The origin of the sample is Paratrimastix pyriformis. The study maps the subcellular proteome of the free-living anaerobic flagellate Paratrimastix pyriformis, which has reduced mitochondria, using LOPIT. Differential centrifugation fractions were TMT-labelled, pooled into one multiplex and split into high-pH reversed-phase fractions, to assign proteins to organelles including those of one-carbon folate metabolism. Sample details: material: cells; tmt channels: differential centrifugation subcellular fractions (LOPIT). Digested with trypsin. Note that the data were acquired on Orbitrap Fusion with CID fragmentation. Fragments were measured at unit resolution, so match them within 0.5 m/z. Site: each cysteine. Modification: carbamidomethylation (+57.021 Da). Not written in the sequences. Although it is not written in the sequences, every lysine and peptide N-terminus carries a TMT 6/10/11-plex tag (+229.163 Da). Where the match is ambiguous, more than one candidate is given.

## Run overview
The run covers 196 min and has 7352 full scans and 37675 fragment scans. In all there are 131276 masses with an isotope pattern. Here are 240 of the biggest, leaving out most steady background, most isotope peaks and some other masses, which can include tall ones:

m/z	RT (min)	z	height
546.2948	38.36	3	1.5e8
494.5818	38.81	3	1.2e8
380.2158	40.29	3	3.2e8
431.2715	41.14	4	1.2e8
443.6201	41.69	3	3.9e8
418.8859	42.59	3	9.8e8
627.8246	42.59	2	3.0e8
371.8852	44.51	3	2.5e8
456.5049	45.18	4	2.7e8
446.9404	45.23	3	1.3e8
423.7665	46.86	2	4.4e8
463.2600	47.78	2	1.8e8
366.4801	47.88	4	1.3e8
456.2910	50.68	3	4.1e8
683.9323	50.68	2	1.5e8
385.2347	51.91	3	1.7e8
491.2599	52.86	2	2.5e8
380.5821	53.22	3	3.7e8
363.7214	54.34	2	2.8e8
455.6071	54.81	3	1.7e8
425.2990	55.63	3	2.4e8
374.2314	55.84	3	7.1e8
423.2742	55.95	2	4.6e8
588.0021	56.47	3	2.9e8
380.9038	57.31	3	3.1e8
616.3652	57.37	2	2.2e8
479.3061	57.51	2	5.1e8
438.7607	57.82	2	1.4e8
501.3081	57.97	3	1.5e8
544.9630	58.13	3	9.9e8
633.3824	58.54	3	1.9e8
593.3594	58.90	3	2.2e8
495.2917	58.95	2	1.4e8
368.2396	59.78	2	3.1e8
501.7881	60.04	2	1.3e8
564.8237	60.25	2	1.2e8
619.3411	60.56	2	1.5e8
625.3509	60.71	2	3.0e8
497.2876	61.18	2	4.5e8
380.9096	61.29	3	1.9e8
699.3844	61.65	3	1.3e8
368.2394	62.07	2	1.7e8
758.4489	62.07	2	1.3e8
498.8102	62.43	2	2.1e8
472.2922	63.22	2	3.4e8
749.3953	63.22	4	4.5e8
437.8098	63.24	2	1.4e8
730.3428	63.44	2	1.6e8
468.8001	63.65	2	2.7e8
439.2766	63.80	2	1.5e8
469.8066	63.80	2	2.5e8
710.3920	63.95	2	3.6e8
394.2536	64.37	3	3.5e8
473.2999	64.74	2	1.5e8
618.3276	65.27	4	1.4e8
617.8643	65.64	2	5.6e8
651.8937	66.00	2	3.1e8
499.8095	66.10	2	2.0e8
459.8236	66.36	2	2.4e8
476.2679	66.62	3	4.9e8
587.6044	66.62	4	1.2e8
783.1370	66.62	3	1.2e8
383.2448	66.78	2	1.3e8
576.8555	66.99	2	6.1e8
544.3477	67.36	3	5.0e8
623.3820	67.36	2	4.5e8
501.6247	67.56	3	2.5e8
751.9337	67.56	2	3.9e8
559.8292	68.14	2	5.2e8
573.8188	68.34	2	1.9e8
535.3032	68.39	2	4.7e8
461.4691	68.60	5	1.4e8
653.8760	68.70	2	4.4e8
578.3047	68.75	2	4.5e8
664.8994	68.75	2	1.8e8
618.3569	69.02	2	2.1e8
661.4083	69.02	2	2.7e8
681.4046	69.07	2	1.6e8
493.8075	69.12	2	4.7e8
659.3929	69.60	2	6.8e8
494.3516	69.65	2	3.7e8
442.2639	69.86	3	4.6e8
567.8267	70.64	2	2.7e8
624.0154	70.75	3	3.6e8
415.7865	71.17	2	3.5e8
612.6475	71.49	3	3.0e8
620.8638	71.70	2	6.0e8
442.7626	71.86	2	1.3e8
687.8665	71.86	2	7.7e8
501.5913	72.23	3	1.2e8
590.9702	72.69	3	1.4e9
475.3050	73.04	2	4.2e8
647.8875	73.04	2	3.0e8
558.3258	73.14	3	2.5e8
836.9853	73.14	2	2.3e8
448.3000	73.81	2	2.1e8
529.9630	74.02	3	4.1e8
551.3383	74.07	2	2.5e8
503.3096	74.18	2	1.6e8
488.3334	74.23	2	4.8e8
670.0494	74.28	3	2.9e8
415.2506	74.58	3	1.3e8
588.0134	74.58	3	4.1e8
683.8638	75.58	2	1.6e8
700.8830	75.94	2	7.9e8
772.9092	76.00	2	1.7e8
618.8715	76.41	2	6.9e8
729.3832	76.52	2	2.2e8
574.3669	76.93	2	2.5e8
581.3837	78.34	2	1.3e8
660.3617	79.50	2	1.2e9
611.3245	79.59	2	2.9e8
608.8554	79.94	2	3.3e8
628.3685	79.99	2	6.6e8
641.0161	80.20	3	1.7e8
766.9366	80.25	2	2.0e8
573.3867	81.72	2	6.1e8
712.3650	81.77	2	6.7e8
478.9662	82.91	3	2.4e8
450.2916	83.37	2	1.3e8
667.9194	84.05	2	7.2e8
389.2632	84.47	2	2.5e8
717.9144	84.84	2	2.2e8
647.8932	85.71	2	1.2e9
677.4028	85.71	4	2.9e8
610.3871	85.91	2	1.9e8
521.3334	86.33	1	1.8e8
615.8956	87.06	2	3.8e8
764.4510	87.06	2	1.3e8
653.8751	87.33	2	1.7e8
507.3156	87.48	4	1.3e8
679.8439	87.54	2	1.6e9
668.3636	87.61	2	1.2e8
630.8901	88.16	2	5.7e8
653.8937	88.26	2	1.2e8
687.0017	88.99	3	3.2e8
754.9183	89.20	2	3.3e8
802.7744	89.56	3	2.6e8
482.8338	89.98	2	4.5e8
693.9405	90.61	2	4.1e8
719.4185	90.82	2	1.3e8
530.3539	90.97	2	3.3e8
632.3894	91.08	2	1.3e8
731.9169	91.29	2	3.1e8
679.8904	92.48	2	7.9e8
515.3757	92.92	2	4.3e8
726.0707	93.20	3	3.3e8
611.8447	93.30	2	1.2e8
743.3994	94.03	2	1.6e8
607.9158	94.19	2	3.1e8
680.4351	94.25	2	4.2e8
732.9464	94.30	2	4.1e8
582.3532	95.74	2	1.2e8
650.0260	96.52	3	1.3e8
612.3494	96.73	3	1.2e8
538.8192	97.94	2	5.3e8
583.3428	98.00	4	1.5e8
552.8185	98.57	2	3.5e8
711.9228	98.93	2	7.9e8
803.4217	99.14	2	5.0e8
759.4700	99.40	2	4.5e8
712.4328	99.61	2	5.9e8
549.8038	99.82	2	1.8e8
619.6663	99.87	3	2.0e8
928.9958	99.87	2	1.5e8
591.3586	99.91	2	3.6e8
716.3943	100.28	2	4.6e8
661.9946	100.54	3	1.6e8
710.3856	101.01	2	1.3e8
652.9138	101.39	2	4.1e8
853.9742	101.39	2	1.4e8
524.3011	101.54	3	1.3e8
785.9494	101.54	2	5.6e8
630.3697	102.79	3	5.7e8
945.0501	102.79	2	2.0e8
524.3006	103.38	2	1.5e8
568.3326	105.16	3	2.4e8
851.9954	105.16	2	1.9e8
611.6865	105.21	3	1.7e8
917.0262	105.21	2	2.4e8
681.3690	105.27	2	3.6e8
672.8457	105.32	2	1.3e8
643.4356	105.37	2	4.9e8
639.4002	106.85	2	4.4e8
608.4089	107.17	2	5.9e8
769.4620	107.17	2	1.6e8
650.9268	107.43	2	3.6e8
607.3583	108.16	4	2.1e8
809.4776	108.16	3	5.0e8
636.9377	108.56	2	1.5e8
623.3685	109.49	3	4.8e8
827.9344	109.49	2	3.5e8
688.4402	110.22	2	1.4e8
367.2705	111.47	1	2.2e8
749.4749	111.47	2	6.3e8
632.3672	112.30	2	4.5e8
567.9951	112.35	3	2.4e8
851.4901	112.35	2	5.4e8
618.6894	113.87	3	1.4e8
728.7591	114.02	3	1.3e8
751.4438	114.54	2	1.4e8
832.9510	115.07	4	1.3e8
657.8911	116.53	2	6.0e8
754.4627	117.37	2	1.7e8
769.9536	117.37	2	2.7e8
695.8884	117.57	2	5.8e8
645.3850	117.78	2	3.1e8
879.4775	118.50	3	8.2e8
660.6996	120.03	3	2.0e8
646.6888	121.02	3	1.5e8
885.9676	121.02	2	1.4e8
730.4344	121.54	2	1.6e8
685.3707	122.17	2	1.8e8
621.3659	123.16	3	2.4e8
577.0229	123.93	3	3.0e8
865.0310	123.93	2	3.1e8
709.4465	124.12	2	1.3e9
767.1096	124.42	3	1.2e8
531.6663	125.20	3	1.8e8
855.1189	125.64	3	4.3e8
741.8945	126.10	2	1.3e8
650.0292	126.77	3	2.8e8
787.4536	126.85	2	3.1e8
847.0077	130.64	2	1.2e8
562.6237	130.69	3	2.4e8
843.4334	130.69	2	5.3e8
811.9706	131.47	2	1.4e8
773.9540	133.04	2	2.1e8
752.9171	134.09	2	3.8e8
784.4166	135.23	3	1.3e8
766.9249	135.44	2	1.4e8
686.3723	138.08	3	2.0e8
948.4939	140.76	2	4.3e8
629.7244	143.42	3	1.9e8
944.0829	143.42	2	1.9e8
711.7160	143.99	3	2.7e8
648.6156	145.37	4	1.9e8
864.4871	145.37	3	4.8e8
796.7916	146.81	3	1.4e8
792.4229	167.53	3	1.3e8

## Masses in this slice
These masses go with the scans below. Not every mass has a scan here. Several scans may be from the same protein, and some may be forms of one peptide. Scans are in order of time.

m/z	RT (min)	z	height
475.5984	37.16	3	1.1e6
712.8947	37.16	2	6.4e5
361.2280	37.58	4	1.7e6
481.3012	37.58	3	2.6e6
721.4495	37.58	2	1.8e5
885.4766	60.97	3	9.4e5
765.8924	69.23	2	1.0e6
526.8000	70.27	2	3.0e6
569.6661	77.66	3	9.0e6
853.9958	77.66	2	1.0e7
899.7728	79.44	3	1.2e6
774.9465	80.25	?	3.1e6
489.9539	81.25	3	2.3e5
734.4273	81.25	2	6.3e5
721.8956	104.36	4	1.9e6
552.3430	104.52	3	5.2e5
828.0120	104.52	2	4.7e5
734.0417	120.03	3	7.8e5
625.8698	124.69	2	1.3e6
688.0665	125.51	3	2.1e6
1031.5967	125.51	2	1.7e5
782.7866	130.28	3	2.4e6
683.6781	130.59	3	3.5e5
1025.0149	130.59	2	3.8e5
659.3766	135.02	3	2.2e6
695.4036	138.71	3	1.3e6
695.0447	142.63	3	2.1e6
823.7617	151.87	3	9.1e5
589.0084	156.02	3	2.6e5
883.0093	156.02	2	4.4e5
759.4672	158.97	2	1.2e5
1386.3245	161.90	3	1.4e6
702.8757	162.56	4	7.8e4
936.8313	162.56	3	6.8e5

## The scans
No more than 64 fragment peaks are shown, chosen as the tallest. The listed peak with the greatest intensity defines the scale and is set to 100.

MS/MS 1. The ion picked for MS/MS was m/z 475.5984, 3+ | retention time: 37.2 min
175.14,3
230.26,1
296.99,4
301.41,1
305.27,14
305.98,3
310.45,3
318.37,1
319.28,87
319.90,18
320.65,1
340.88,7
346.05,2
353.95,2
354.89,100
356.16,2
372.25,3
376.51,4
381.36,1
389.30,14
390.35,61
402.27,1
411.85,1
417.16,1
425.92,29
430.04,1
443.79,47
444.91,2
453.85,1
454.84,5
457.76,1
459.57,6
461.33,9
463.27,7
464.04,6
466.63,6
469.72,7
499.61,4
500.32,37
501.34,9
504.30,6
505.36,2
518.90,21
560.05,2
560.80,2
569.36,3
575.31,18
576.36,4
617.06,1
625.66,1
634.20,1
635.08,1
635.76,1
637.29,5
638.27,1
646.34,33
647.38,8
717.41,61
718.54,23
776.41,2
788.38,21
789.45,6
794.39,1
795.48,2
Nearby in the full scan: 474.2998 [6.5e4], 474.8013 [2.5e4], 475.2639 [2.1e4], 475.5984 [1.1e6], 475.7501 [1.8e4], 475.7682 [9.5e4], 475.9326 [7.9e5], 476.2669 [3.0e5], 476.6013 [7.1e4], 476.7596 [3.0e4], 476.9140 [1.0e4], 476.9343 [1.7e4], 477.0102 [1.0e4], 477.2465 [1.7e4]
Suggested sequence: AAQHAAAADTLR
Certainty: 99%
Protein: DRBM domain-containing protein (PAPYR_4979, A0ABQ8UIX2)
Annotated peaks: y1 175.14, y3 389.30, y4 504.30, y5 575.31, y6 646.34, y7 717.41, y8 788.38, y9^2 463.27, b3 500.32, b4 637.29, b4^2 319.28, b5^2 354.89, b6^2 390.35, b7^2 425.92, b8^2 461.33, b9^2 518.90, b10^2 569.36, b3 M+1 501.34, y4 M+1 505.36, y5 M+1 576.36, b4 M+1 638.27, y6 M+1 647.38, y7 M+1 718.54, y8 M+1 789.45

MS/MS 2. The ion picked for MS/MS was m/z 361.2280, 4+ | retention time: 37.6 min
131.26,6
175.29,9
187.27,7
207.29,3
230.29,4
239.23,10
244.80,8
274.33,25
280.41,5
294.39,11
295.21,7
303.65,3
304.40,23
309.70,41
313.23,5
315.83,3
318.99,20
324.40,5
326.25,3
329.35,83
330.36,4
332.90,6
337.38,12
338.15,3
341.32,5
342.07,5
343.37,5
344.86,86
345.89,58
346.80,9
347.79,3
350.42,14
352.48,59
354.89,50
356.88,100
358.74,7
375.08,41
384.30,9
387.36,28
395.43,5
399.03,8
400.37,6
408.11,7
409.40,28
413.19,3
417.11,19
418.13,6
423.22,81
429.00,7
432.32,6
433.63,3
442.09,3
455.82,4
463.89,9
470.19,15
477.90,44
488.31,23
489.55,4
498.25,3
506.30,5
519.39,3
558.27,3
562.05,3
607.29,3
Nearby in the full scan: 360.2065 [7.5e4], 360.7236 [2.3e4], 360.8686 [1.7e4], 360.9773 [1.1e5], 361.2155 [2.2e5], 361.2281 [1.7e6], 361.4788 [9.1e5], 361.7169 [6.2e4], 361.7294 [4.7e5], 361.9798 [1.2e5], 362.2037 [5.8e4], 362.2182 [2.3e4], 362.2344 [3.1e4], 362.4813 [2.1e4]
Suggested sequence: KETHTLVR
Certainty: 95%
Protein: Protein-S-isoprenylcysteine O-methyltransferase (PAPYR_3838, A0ABQ8ULQ5)
Annotated peaks: y1 175.29, y2 274.33, y3 387.36, y4 488.31, b1^2 294.39, b3^2 409.40, b4^2 477.90, b4^3 318.99, y5-18^2 304.40, parent-18^4 356.88

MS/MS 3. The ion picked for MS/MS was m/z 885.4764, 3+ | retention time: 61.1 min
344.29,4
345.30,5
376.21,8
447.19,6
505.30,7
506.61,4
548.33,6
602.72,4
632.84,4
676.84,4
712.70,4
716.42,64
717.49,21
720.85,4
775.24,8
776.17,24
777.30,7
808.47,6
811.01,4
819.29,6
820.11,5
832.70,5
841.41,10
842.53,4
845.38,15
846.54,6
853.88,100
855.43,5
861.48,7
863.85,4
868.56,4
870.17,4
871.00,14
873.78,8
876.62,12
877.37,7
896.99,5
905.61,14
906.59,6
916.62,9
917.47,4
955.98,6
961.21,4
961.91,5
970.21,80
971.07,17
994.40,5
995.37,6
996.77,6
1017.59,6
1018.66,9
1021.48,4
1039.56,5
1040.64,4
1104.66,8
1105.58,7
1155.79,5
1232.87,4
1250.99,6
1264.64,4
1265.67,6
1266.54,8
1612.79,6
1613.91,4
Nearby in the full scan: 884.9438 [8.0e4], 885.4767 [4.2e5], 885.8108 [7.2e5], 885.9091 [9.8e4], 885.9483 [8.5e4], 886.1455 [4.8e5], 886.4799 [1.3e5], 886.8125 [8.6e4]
Suggested sequence: DRTPAAPTPQSAQSTAEPATAK
Certainty: 99%
Protein: Structural maintenance of chromosomes protein 1 (PAPYR_10538, A0ABQ8U5Q9)
Annotated peaks: y1 376.21, y2 447.19, y3 548.33, y5 716.42, y6 845.38, y7 916.62, y8 1017.59, y14^2 808.47, y21^2 1155.79, b1 345.30, b6 841.41, b8 1039.56, b10 1264.64, b10^2 632.84, b13^2 776.17, b14^2 819.29, b15^2 870.17, b16^2 905.61, b17^2 970.21, b18^2 1018.66, b8-18 1021.48, y9 or b20^2 1104.66, y5 M+1 717.49, b6 M+1 842.53, y6 M+1 846.54, y7 M+1 917.47, b8 M+1 1040.64

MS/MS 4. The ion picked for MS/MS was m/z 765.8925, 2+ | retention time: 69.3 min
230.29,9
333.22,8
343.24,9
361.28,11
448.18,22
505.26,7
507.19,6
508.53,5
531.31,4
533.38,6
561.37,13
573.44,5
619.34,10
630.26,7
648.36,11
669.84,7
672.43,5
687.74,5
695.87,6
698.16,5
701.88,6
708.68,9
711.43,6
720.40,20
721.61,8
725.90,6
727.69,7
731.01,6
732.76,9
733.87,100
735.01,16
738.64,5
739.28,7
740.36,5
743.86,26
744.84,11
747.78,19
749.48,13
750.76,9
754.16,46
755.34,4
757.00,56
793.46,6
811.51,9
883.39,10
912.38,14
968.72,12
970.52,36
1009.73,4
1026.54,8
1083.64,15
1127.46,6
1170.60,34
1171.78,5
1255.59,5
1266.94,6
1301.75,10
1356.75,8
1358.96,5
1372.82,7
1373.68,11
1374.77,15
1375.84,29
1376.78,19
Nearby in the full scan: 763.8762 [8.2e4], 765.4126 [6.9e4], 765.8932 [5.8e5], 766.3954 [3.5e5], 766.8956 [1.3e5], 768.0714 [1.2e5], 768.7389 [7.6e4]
Suggested sequence: MSISYTNTQTR
Certainty: 99%
Protein: DRBM domain-containing protein (PAPYR_4979, A0ABQ8UIX2)
Annotated peaks: y4 505.26, y5 619.34, y6 720.40, y7 883.39, y8 970.52, y9 1083.64, y10 1170.60, b1 361.28, b2 448.18, b3 561.37, b4 648.36, b5 811.51, b6 912.38, b7 1026.54, b8 1127.46, b9 1255.59, b10 1356.75, b4-18 630.26, b5-18 793.46, a1 333.22, a3 533.38, parent-18^2 757.00, y10 M+1 1171.78

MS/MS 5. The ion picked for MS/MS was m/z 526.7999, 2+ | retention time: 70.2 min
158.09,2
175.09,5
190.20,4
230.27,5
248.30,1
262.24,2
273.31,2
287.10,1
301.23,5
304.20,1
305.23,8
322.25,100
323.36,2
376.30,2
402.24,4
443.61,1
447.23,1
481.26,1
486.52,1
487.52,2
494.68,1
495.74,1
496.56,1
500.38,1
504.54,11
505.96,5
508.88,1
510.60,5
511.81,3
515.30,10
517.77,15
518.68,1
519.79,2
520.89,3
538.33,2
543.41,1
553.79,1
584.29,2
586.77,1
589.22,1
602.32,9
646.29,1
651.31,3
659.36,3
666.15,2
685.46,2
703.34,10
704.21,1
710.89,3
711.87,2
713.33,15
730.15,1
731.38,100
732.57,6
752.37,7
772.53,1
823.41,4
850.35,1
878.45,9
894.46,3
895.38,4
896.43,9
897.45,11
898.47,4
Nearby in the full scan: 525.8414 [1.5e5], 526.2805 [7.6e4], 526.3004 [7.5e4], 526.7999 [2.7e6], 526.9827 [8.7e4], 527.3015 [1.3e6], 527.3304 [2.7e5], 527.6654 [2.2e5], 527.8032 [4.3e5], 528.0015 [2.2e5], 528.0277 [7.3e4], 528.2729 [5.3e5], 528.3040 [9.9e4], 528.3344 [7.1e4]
Suggested sequence: ATLSEFR
Certainty: 99%
Protein: F-box domain-containing protein (PAPYR_1809, A0ABQ8UY73)
Annotated peaks: y1 175.09, y2 322.25, y4 538.33, y5 651.31, y6 752.37, b1 301.23, b2 402.24, b3 515.30, b4 602.32, b5 731.38, b6 878.45, y2-17 305.23, b5-18 713.33, a5 703.34, parent-18^2 517.77, b5 M+1 732.57

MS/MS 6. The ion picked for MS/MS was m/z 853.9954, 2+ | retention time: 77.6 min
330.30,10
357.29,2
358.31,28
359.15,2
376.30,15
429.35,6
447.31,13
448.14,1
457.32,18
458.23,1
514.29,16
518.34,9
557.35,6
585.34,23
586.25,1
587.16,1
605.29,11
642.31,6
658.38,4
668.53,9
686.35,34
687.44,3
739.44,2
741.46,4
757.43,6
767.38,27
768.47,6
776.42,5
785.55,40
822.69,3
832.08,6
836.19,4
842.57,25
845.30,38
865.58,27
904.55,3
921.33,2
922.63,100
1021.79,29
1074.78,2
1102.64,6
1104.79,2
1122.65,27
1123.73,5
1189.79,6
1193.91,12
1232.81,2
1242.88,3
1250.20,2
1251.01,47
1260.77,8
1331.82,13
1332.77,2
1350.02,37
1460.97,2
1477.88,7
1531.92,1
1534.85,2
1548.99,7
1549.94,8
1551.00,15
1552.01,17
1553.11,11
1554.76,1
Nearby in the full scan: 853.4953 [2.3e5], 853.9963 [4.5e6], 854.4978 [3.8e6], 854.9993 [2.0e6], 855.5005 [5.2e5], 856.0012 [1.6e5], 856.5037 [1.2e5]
Suggested sequence: QVGATVGPYSAAK
Certainty: 99%
Protein: RidA family protein (PAPYR_7862, A0ABQ8UC34)
Annotated peaks: y1 376.30, y2 447.31, y3 518.34, y4 605.29, y6 865.58, y7 922.63, y8 1021.79, y9 1122.65, y10 1193.91, y11 1251.01, y12 1350.02, b1 358.31, b2 457.32, b3 514.29, b4 585.34, b5 686.35, b6 785.55, b7 842.57, b9 1102.64, b10 1189.79, b11 1260.77, b12 1331.82, y7-18 904.55, y9-18 1104.79, b5-18 668.53, b6-18 767.38, b11-18 1242.88, a1 330.30, a4 557.35, a5 658.38, a9 1074.78, parent-18^2 845.30, b1 M+1 359.15, y2 M+1 448.14, b2 M+1 458.23, b4 M+1 586.25, b5 M+1 687.44, y9 M+1 1123.73

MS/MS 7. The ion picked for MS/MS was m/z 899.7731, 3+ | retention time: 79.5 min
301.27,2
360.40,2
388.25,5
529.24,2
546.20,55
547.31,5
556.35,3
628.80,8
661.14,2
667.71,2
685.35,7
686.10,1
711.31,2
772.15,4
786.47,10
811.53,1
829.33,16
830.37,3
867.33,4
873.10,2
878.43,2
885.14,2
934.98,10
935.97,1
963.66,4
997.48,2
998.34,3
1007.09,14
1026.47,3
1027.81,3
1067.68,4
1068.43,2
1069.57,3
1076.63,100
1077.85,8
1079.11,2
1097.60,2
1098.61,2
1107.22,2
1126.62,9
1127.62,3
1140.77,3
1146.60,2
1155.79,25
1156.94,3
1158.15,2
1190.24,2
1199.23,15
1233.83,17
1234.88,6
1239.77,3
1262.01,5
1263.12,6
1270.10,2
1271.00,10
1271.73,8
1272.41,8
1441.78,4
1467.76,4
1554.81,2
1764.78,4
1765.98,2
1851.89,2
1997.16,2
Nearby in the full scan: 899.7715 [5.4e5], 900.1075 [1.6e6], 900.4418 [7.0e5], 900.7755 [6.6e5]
Suggested sequence: ASPAESGPAEWEVATRPADGQEGR
Certainty: 99%
Protein: DRBM domain-containing protein (PAPYR_4979, A0ABQ8UIX2)
Annotated peaks: y5 546.20, y12^2 628.80, y14^2 786.47, y18^2 963.66, y19^2 1007.09, y21^2 1107.22, y22^2 1155.79, y23^2 1199.23, b1 301.27, b2 388.25, b4 556.35, b5 685.35, b9 997.48, b10 1126.62, b12 1441.78, b19^2 1076.63, b22^2 1233.83, b23^2 1262.01, y10-18 1068.43, y10-17 1069.57, y22-18^2 1146.60, y23-18^2 1190.24, b19-18^2 1067.68, y8 or b7 829.33, y17^2 or b16^2 934.98, y5 M+1 547.31, b10 M+1 1127.62

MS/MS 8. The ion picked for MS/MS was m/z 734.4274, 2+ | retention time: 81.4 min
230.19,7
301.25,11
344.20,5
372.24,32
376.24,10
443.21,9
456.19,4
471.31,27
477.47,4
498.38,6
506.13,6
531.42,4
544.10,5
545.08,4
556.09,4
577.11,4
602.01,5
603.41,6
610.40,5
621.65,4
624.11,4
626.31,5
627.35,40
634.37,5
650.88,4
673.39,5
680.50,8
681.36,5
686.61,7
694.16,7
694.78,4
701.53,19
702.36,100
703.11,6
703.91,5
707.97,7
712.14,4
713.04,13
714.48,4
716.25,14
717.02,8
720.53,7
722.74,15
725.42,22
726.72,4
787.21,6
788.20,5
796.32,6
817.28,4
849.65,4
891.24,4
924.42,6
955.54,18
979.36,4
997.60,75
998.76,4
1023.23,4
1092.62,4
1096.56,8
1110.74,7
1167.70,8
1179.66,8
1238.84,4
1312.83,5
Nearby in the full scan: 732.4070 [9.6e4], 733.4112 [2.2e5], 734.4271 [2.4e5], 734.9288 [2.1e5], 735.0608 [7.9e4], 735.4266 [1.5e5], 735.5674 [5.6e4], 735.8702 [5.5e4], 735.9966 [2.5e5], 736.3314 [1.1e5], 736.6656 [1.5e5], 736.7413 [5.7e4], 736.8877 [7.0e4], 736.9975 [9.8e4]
Suggested sequence: AAVPLGGEAAINR
Certainty: 99%
Protein: F-box domain-containing protein (PAPYR_1809, A0ABQ8UY73)
Annotated peaks: y6 673.39, y10 997.60, y11 1096.56, y12 1167.70, b1 301.25, b2 372.24, b3 471.31, b8 924.42, b11 1179.66, y4-17 456.19, b6-18 720.53, a2 344.20, a3 443.21, parent-18^2 725.42, y10 M+1 998.76

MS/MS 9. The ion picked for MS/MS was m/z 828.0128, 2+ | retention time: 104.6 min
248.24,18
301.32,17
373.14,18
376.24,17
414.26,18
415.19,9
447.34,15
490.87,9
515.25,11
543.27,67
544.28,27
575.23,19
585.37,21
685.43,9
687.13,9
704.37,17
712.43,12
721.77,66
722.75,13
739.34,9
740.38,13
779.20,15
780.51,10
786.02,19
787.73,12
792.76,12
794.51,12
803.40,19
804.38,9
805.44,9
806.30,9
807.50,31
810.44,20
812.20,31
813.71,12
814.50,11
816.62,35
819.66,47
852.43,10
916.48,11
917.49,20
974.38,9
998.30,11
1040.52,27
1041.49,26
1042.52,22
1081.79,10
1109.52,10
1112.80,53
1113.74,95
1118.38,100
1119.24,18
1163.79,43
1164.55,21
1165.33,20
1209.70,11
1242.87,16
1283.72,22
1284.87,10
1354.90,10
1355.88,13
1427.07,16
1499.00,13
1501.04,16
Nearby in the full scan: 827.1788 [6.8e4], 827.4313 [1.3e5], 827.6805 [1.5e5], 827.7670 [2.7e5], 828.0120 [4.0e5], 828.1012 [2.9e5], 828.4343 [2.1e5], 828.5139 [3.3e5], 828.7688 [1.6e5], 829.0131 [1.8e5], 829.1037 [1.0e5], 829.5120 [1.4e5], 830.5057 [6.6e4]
Suggested sequence: ALEPVLVEQAK
Certainty: 99%
Protein: Dynein heavy chain 6 (PAPYR_5075, A0ABQ8UIG7)
Annotated peaks: y1 376.24, y2 447.34, y3 575.23, y4 704.37, y5 803.40, y6 916.48, y8 1112.80, y10 1354.90, b1 301.32, b2 414.26, b3 543.27, b5 739.34, b6 852.43, a3 515.25, b3 M+1 544.28, y5 M+1 804.38

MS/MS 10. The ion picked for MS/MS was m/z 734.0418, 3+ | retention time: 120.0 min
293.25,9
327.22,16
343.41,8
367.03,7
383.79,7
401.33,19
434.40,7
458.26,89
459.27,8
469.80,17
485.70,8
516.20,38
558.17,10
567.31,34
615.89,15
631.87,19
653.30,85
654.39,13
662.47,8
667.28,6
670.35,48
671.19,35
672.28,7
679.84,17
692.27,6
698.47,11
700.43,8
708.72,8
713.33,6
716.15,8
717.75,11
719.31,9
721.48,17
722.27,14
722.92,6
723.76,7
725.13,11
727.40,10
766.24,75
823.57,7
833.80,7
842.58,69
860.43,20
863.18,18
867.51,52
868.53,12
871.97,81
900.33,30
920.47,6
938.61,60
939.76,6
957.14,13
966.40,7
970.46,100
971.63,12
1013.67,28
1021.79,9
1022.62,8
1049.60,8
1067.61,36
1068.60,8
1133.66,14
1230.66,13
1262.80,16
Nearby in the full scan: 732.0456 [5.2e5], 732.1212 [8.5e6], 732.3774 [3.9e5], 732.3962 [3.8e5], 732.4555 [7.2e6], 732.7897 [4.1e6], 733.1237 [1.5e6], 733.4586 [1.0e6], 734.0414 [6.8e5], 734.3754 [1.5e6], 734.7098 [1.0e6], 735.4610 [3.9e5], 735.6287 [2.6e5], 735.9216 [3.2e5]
Suggested sequence: LDPDGDQYEATLHDLIR
Certainty: 99%
Protein: Dynein heavy chain 6 (PAPYR_5075, A0ABQ8UIG7)
Annotated peaks: y3 401.33, y4 516.20, y5 653.30, y5^2 327.22, y6^2 383.79, y7 867.51, y7^2 434.40, y8 938.61, y8^2 469.80, y9 1067.61, y10 1230.66, y10^2 615.89, y11^2 679.84, y14^2 823.57, y15^2 871.97, b1 343.41, b2 458.26, b4 670.35, b5 727.40, b7 970.46, b8 1133.66, b8^2 567.31, b9^2 631.87, b10^2 667.28, b11^2 717.75, b14^2 900.33, b15^2 957.14, b16^2 1013.67, b13-18^2 833.80, y13^2 or y6 766.24, b6 or b13^2 842.58, b2 M+1 459.27, y5 M+1 654.39, y7 M+1 868.53, y8 M+1 939.76, b7 M+1 971.63, y9 M+1 1068.60

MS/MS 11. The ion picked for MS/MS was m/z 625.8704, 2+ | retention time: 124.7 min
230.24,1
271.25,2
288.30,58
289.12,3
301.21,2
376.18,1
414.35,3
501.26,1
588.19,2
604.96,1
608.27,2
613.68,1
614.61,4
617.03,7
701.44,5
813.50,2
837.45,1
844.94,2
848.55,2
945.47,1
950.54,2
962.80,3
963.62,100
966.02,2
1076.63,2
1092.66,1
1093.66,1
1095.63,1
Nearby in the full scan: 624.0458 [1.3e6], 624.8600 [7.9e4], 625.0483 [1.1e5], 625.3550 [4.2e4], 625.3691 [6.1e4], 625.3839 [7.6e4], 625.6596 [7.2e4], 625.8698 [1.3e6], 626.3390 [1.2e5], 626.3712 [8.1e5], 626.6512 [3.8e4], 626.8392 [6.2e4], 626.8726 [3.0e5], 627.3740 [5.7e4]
Suggested sequence: ALSSIFDIR
Certainty: 99%
Protein: RNA-binding protein (PAPYR_3612, A0ABQ8UN51)
Annotated peaks: y2 288.30, y8 950.54, b1 301.21, b2 414.35, b5 701.44, b6 848.55, b7 963.62, b8 1076.63, y2-17 271.25, parent-18^2 617.03

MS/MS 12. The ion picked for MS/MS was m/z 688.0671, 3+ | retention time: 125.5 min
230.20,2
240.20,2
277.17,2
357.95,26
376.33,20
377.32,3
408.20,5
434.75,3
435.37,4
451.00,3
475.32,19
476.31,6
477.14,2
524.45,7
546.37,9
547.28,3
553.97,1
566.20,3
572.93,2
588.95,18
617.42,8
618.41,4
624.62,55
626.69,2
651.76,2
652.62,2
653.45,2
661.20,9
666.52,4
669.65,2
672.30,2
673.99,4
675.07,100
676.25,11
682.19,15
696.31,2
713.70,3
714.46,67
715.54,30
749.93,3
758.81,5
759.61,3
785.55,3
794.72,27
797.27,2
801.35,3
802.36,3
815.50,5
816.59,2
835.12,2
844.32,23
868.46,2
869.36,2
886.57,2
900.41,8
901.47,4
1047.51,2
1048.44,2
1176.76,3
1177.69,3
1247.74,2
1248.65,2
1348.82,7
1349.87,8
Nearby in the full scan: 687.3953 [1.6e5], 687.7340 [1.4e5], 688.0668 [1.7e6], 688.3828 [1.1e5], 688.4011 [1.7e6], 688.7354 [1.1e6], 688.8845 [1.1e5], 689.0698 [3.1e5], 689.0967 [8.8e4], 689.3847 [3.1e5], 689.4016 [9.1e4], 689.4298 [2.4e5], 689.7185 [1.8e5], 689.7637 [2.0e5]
Suggested sequence: LVTEEVFEATPAAVK
Certainty: 99%
Protein: Protein kinase domain-containing protein (PAPYR_4837, A0ABQ8UPN3)
Annotated peaks: y1 376.33, y2 475.32, y3 546.37, y4 617.42, y5 714.46, y5^2 357.95, y6 815.50, y7 886.57, b5 801.35, b6 900.41, b7 1047.51, b7^2 524.45, b8 1176.76, b8^2 588.95, b9 1247.74, b9^2 624.62, b10 1348.82, b10^2 675.07, b12^2 758.81, b13^2 794.72, b14^2 844.32, y7-18^2 434.75, y9-18^2 572.93, b12-18^2 749.93, b13-18^2 785.55, b14-18^2 835.12, parent-18^3 682.19, y1 M+1 377.32, y2 M+1 476.31, y3 M+1 547.28, y4 M+1 618.41, y5 M+1 715.54, y6 M+1 816.59, b6 M+1 901.47, b8 M+1 1177.69, b9 M+1 1248.65

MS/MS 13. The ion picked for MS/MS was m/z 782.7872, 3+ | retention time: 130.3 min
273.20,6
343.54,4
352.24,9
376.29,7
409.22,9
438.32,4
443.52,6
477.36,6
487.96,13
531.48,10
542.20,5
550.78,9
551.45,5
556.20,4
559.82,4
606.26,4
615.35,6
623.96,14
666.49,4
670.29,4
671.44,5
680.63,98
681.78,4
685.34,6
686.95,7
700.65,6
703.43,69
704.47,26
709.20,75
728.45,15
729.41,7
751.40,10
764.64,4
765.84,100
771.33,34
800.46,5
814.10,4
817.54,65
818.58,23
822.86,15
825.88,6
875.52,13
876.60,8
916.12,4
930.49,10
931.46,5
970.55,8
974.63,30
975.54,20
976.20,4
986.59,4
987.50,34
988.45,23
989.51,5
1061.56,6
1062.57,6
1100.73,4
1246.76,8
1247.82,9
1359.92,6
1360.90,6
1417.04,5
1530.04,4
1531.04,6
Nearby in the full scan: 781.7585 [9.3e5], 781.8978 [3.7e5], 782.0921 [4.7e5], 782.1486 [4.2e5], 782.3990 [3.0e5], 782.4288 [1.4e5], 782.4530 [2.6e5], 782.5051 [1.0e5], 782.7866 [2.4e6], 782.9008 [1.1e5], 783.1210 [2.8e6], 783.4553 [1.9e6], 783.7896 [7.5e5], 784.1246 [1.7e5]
Suggested sequence: IGNTLFVSGQIGINPETK
Certainty: 99%
Protein: RidA family protein (PAPYR_7862, A0ABQ8UC34)
Annotated peaks: y1 376.29, y2 477.36, y4 703.43, y4^2 352.24, y5 817.54, y5^2 409.22, y6 930.49, y7 987.50, y11^2 686.95, b4 615.35, b5 728.45, b6 875.52, b7 974.63, b7^2 487.96, b8 1061.56, b8^2 531.48, b9^2 559.82, b10 1246.76, b10^2 623.96, b11 1359.92, b11^2 680.63, b12^2 709.20, b13 1530.04, b13^2 765.84, b14^2 822.86, y4-18 685.34, y5-17 800.46, y7-17 970.55, b11-18^2 671.44, b9-18^2 or y8^2 550.78, y4 M+1 704.47, b5 M+1 729.41, y5 M+1 818.58, b6 M+1 876.60, y6 M+1 931.46, b7 M+1 975.54, y7 M+1 988.45, b11 M+1 1360.90

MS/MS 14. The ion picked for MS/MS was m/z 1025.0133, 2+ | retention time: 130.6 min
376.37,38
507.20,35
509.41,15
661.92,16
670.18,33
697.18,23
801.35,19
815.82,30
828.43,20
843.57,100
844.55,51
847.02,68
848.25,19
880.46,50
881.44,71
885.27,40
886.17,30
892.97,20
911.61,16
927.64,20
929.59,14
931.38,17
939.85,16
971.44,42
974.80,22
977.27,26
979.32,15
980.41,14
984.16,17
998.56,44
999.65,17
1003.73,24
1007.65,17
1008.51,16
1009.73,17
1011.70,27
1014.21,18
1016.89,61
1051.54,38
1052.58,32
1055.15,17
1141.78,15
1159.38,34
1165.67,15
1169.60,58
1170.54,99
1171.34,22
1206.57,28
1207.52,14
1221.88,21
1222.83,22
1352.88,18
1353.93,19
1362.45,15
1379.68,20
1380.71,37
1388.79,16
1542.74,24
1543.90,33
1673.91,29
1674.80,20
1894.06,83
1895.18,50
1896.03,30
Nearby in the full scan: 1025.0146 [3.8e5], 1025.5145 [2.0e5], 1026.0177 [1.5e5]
Suggested sequence: FCCMGLGNPLYMK
Certainty: 99%
Protein: F-box domain-containing protein (PAPYR_1809, A0ABQ8UY73)
Annotated peaks: y1 376.37, y2 507.20, y3 670.18, y5 880.46, y7 1051.54, y9 1221.88, y10 1352.88, b3 697.18, b4 828.43, b5 885.27, b6 998.56, b8 1169.60, b10 1379.68, b11 1542.74, b12 1673.91, b10-17 1362.45, a2 509.41, parent-17^2 1016.89, b6 M+1 999.65, y7 M+1 1052.58, y10 M+1 1353.93, b12 M+1 1674.80

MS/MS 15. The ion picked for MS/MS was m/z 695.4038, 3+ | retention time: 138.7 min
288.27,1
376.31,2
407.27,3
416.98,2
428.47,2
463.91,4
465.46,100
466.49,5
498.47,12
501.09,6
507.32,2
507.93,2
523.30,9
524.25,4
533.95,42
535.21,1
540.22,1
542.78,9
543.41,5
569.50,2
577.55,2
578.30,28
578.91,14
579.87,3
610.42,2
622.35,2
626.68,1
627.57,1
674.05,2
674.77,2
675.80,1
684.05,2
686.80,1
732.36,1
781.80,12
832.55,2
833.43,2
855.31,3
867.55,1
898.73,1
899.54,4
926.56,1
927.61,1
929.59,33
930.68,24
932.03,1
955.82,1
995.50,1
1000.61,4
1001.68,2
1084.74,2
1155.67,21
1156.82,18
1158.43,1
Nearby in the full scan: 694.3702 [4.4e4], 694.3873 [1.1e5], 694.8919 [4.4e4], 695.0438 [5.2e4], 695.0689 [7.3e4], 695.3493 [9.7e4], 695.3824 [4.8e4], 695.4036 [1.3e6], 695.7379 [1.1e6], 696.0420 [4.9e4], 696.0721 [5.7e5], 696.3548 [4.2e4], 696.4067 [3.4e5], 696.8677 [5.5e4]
Suggested sequence: VWPDGAASAAPPLVFK
Certainty: 99%
Protein: DRBM domain-containing protein (PAPYR_4979, A0ABQ8UIX2)
Annotated peaks: y1 376.31, y2 523.30, y3 622.35, y5 832.55, y6 929.59, y6^2 465.46, y7 1000.61, b8^2 507.32, b9 1084.74, b9^2 542.78, b10 1155.67, b10^2 578.30, b14^2 781.80, b8-18^2 498.47, b9-18^2 533.95, y2 M+1 524.25, y6 M+1 930.68, y7 M+1 1001.68, b10 M+1 1156.82

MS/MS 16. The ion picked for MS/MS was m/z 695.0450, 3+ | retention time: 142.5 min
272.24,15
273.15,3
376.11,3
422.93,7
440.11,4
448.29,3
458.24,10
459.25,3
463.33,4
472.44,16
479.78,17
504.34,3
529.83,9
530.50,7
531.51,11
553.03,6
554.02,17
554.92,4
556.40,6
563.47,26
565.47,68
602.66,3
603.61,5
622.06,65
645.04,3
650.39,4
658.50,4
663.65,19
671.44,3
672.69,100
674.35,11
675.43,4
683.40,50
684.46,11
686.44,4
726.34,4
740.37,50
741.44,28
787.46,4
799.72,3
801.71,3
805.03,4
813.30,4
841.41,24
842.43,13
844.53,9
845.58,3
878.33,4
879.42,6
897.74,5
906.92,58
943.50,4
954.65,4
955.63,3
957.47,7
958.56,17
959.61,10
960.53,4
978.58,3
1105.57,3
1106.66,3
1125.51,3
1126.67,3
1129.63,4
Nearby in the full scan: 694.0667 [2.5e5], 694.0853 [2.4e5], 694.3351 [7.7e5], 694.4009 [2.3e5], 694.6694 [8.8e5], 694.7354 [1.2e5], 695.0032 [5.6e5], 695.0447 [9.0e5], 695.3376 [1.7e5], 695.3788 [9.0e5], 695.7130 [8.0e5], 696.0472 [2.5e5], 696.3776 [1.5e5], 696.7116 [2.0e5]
Suggested sequence: FAPELGVDALTGPQWPR
Certainty: 99%
Protein: F-box domain-containing protein (PAPYR_1809, A0ABQ8UY73)
Annotated peaks: y2 272.24, y3 458.24, y5 683.40, y6 740.37, y7 841.41, y8 954.65, b2 448.29, b4 674.35, b5 787.46, b6 844.53, b7 943.50, b7^2 472.44, b8^2 529.83, b9 1129.63, b9^2 565.47, b10^2 622.06, b11^2 672.69, b15^2 906.92, b11-18^2 663.65, y3 M+1 459.25, b4 M+1 675.43, y5 M+1 684.46, y6 M+1 741.44, y7 M+1 842.43, b6 M+1 845.58

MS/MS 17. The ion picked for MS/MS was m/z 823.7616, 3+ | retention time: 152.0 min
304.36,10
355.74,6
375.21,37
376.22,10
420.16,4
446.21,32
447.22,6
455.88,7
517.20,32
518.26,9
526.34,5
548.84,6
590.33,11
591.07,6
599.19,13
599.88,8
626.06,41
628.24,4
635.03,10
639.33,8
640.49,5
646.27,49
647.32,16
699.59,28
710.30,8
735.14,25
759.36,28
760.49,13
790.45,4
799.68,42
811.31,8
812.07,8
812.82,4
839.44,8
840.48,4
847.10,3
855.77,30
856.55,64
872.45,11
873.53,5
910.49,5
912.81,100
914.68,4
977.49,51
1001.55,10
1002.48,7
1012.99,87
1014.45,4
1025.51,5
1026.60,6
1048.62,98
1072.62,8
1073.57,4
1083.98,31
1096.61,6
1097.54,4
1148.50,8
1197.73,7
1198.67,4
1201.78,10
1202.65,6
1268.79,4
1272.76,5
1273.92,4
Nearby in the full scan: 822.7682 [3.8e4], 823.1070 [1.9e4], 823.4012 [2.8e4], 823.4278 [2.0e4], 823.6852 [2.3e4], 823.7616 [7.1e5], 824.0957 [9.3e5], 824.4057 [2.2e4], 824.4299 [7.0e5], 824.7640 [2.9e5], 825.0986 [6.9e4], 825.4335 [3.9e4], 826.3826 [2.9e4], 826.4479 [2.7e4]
Suggested sequence: GPAALAEADATAEAELLEAAAER
Certainty: 99%
Protein: F-box domain-containing protein (PAPYR_1809, A0ABQ8UY73)
Annotated peaks: y3 375.21, y4 446.21, y5 517.20, y6 646.27, y7 759.36, y8 872.45, y9 1001.55, y10 1072.62, y11 1201.78, y12 1272.76, b4 526.34, b5 639.33, b6 710.30, b7 839.44, b8 910.49, b9 1025.51, b10 1096.61, b11 1197.73, b11^2 599.19, b12 1268.79, b12^2 635.03, b13^2 699.59, b14^2 735.14, b15^2 799.68, b16^2 855.77, b17^2 912.81, b18^2 977.49, b19^2 1012.99, b21^2 1083.98, b11-18^2 590.33, b12-18^2 626.06, b15-18^2 790.45, b16-18^2 847.10, y3 M+1 376.22, y4 M+1 447.22, y5 M+1 518.26, y6 M+1 647.32, y7 M+1 760.49, b7 M+1 840.48, y8 M+1 873.53, y9 M+1 1002.48, y10 M+1 1073.57, b10 M+1 1097.54, b11 M+1 1198.67, y11 M+1 1202.65, y12 M+1 1273.92

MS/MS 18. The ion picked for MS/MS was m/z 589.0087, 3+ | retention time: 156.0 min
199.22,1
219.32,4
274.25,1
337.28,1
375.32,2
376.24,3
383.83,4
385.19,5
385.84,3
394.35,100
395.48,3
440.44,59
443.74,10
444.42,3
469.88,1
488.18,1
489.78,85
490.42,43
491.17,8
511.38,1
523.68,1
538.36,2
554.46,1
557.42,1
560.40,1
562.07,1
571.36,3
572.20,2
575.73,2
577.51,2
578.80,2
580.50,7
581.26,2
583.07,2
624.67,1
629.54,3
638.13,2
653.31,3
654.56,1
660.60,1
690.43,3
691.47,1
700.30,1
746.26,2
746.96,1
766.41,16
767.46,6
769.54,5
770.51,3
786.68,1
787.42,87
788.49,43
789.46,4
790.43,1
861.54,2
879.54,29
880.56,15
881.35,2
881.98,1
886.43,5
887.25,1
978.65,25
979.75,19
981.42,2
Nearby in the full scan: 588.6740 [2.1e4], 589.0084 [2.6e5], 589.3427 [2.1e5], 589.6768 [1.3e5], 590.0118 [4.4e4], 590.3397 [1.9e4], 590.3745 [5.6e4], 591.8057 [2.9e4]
Suggested sequence: FFEILVPTVDTVR
Certainty: 99%
Protein: Dynein heavy chain 6 (PAPYR_5075, A0ABQ8UIG7)
Annotated peaks: y3 375.32, y6 690.43, y7 787.42, y7^2 394.35, y8 886.43, y8^2 443.74, b3 653.31, b4 766.41, b5 879.54, b5^2 440.44, b6 978.65, b6^2 489.78, y5-18 571.36, y7-18^2 385.19, y9-18^2 491.17, b9-18^2 629.54, parent-18^3 583.07, y5-18 M+1 572.20, y6 M+1 691.47, b4 M+1 767.46, y7 M+1 788.49, b5 M+1 880.56, y8 M+1 887.25, b6 M+1 979.75

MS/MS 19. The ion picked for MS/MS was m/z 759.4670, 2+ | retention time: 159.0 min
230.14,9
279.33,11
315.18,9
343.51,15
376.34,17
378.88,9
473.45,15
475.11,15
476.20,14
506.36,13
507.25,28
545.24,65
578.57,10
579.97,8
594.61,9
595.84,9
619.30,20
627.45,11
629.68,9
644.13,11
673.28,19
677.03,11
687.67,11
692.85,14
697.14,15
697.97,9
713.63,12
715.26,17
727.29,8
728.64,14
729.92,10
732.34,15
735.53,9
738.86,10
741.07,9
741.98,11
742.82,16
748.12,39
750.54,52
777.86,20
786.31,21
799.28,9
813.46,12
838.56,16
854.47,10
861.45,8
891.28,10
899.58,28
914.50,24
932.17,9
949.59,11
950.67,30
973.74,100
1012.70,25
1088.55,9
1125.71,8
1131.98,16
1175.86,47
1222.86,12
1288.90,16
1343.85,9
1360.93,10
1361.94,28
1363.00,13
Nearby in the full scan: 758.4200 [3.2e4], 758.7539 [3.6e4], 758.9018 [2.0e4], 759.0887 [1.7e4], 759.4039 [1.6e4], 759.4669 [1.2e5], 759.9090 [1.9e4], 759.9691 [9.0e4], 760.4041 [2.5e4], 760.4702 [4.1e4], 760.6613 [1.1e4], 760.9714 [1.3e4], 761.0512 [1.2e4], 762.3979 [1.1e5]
Suggested sequence: LSDGALLLIFAR
Certainty: 99%
Protein: F-box domain-containing protein (PAPYR_1809, A0ABQ8UY73)
Annotated peaks: y4 506.36, y5 619.30, y6 732.34, y9 973.74, y10 1088.55, y11 1175.86, b3 545.24, b5 673.28, b6 786.31, b7 899.58, b8 1012.70, b9 1125.71, b11 1343.85, a1 315.18, parent-18^2 750.54

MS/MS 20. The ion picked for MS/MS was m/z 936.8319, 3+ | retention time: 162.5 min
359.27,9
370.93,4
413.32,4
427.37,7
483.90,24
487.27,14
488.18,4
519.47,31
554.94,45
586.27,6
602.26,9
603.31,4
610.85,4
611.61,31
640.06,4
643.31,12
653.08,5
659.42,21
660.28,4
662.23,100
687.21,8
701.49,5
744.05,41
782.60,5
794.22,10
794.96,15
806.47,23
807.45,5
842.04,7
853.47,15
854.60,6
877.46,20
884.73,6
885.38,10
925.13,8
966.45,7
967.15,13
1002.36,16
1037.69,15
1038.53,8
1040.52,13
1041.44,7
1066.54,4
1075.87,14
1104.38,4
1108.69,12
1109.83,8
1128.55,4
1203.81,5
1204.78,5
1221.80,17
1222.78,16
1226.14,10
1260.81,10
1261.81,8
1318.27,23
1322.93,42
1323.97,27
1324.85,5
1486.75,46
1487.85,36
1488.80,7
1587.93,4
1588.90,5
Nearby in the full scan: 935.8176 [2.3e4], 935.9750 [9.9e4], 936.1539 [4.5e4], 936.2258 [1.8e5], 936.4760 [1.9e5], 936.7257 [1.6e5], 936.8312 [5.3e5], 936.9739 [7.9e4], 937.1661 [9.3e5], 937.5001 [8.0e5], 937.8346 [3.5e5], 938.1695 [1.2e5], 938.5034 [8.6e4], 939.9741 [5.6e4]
Suggested sequence: EQVGPILAALTPEGYYAFGDGAALR
Certainty: 99%
Protein: Protein kinase domain-containing protein (PAPYR_4837, A0ABQ8UPN3)
Annotated peaks: y7 659.42, y8 806.47, y9 877.46, y10 1040.52, y14 1486.75, y14^2 744.05, b3 586.27, b4 643.31, b6 853.47, b7^2 483.90, b8 1037.69, b8^2 519.47, b9 1108.69, b9^2 554.94, b10 1221.80, b10^2 611.61, b11 1322.93, b11^2 662.23, b15^2 885.38, b17^2 1002.36, b18^2 1075.87, b19^2 1104.38, y4-17 413.32, y16-18^2 842.04, b10-18 1203.81, b12-18^2 701.49, b14-17 1588.90, b18-18^2 1066.54, y3 or b1 359.27, b2 or y5 487.27, y6 or y11^2 602.26, y7 M+1 660.28, y8 M+1 807.45, b6 M+1 854.60, b8 M+1 1038.53, y10 M+1 1041.44, b9 M+1 1109.83, b11 M+1 1323.97, y14 M+1 1487.85

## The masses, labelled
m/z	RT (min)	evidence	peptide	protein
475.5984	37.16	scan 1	AAQHAAAADTLR	DRBM domain-containing protein (A0ABQ8UIX2)
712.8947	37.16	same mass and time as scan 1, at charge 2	AAQHAAAADTLR	DRBM domain-containing protein (A0ABQ8UIX2)
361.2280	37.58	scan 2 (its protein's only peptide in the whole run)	KETHTLVR	Protein-S-isoprenylcysteine O-methyltransferase (A0ABQ8ULQ5) (rests on one peptide)
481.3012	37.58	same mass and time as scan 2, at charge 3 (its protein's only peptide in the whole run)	KETHTLVR	Protein-S-isoprenylcysteine O-methyltransferase (A0ABQ8ULQ5) (rests on one peptide)
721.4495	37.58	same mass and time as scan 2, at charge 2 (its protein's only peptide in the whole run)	KETHTLVR	Protein-S-isoprenylcysteine O-methyltransferase (A0ABQ8ULQ5) (rests on one peptide)
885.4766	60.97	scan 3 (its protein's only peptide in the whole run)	DRTPAAPTPQSAQSTAEPATAK	Structural maintenance of chromosomes protein 1 (A0ABQ8U5Q9) (rests on one peptide)
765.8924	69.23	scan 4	MSISYTNTQTR	DRBM domain-containing protein (A0ABQ8UIX2)
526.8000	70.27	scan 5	ATLSEFR	F-box domain-containing protein (A0ABQ8UY73)
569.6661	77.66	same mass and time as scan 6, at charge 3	QVGATVGPYSAAK	RidA family protein (A0ABQ8UC34)
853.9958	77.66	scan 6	QVGATVGPYSAAK	RidA family protein (A0ABQ8UC34)
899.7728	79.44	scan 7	ASPAESGPAEWEVATRPADGQEGR	DRBM domain-containing protein (A0ABQ8UIX2)
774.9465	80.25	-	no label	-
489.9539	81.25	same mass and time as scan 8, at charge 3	AAVPLGGEAAINR	F-box domain-containing protein (A0ABQ8UY73)
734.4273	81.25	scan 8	AAVPLGGEAAINR	F-box domain-containing protein (A0ABQ8UY73)
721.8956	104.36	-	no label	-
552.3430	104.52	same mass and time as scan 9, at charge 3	ALEPVLVEQAK	Dynein heavy chain 6 (A0ABQ8UIG7)
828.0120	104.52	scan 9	ALEPVLVEQAK	Dynein heavy chain 6 (A0ABQ8UIG7)
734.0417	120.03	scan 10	LDPDGDQYEATLHDLIR	Dynein heavy chain 6 (A0ABQ8UIG7)
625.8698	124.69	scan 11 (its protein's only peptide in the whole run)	ALSSIFDIR	RNA-binding protein (A0ABQ8UN51) (rests on one peptide)
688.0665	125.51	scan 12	LVTEEVFEATPAAVK	Protein kinase domain-containing protein (A0ABQ8UPN3)
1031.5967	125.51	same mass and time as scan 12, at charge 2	LVTEEVFEATPAAVK	Protein kinase domain-containing protein (A0ABQ8UPN3)
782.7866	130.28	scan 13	IGNTLFVSGQIGINPETK	RidA family protein (A0ABQ8UC34)
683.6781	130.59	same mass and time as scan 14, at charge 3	FCCMGLGNPLYMK	F-box domain-containing protein (A0ABQ8UY73)
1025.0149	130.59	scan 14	FCCMGLGNPLYMK	F-box domain-containing protein (A0ABQ8UY73)
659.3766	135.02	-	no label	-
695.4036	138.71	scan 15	VWPDGAASAAPPLVFK	DRBM domain-containing protein (A0ABQ8UIX2)
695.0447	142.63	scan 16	FAPELGVDALTGPQWPR	F-box domain-containing protein (A0ABQ8UY73)
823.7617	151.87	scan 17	GPAALAEADATAEAELLEAAAER	F-box domain-containing protein (A0ABQ8UY73)
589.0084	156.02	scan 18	FFEILVPTVDTVR	Dynein heavy chain 6 (A0ABQ8UIG7)
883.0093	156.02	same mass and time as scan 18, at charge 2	FFEILVPTVDTVR	Dynein heavy chain 6 (A0ABQ8UIG7)
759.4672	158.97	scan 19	LSDGALLLIFAR	F-box domain-containing protein (A0ABQ8UY73)
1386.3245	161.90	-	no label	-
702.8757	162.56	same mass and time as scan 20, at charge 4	EQVGPILAALTPEGYYAFGDGAALR	Protein kinase domain-containing protein (A0ABQ8UPN3)
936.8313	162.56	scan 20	EQVGPILAALTPEGYYAFGDGAALR	Protein kinase domain-containing protein (A0ABQ8UPN3)

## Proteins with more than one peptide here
- Scans 1, 4, 7 and 15: 4 peptides of DRBM domain-containing protein (PAPYR_4979, A0ABQ8UIX2). These scans cover residues 160-170, 199-210, 307-322 and 450-473 of its 606 residues.
- Scans 5, 8, 14, 16, 17 and 19: 6 peptides of F-box domain-containing protein (PAPYR_1809, A0ABQ8UY73). These scans cover residues 112-124, 131-137, 192-216, 1008-1030 and 1767-1783 of its 1918 residues.
- Scans 6 and 13: 2 peptides of RidA family protein (PAPYR_7862, A0ABQ8UC34). These scans cover residues 5-17 and 19-36 of its 121 residues.
- Scans 9, 10 and 18: 3 peptides of Dynein heavy chain 6 (PAPYR_5075, A0ABQ8UIG7). These scans cover residues 579-595, 2250-2262 and 2871-2881 of its 4464 residues.
- Scans 12 and 20: 2 peptides of Protein kinase domain-containing protein (PAPYR_4837, A0ABQ8UPN3). These scans cover residues 420-434 and 583-607 of its 619 residues.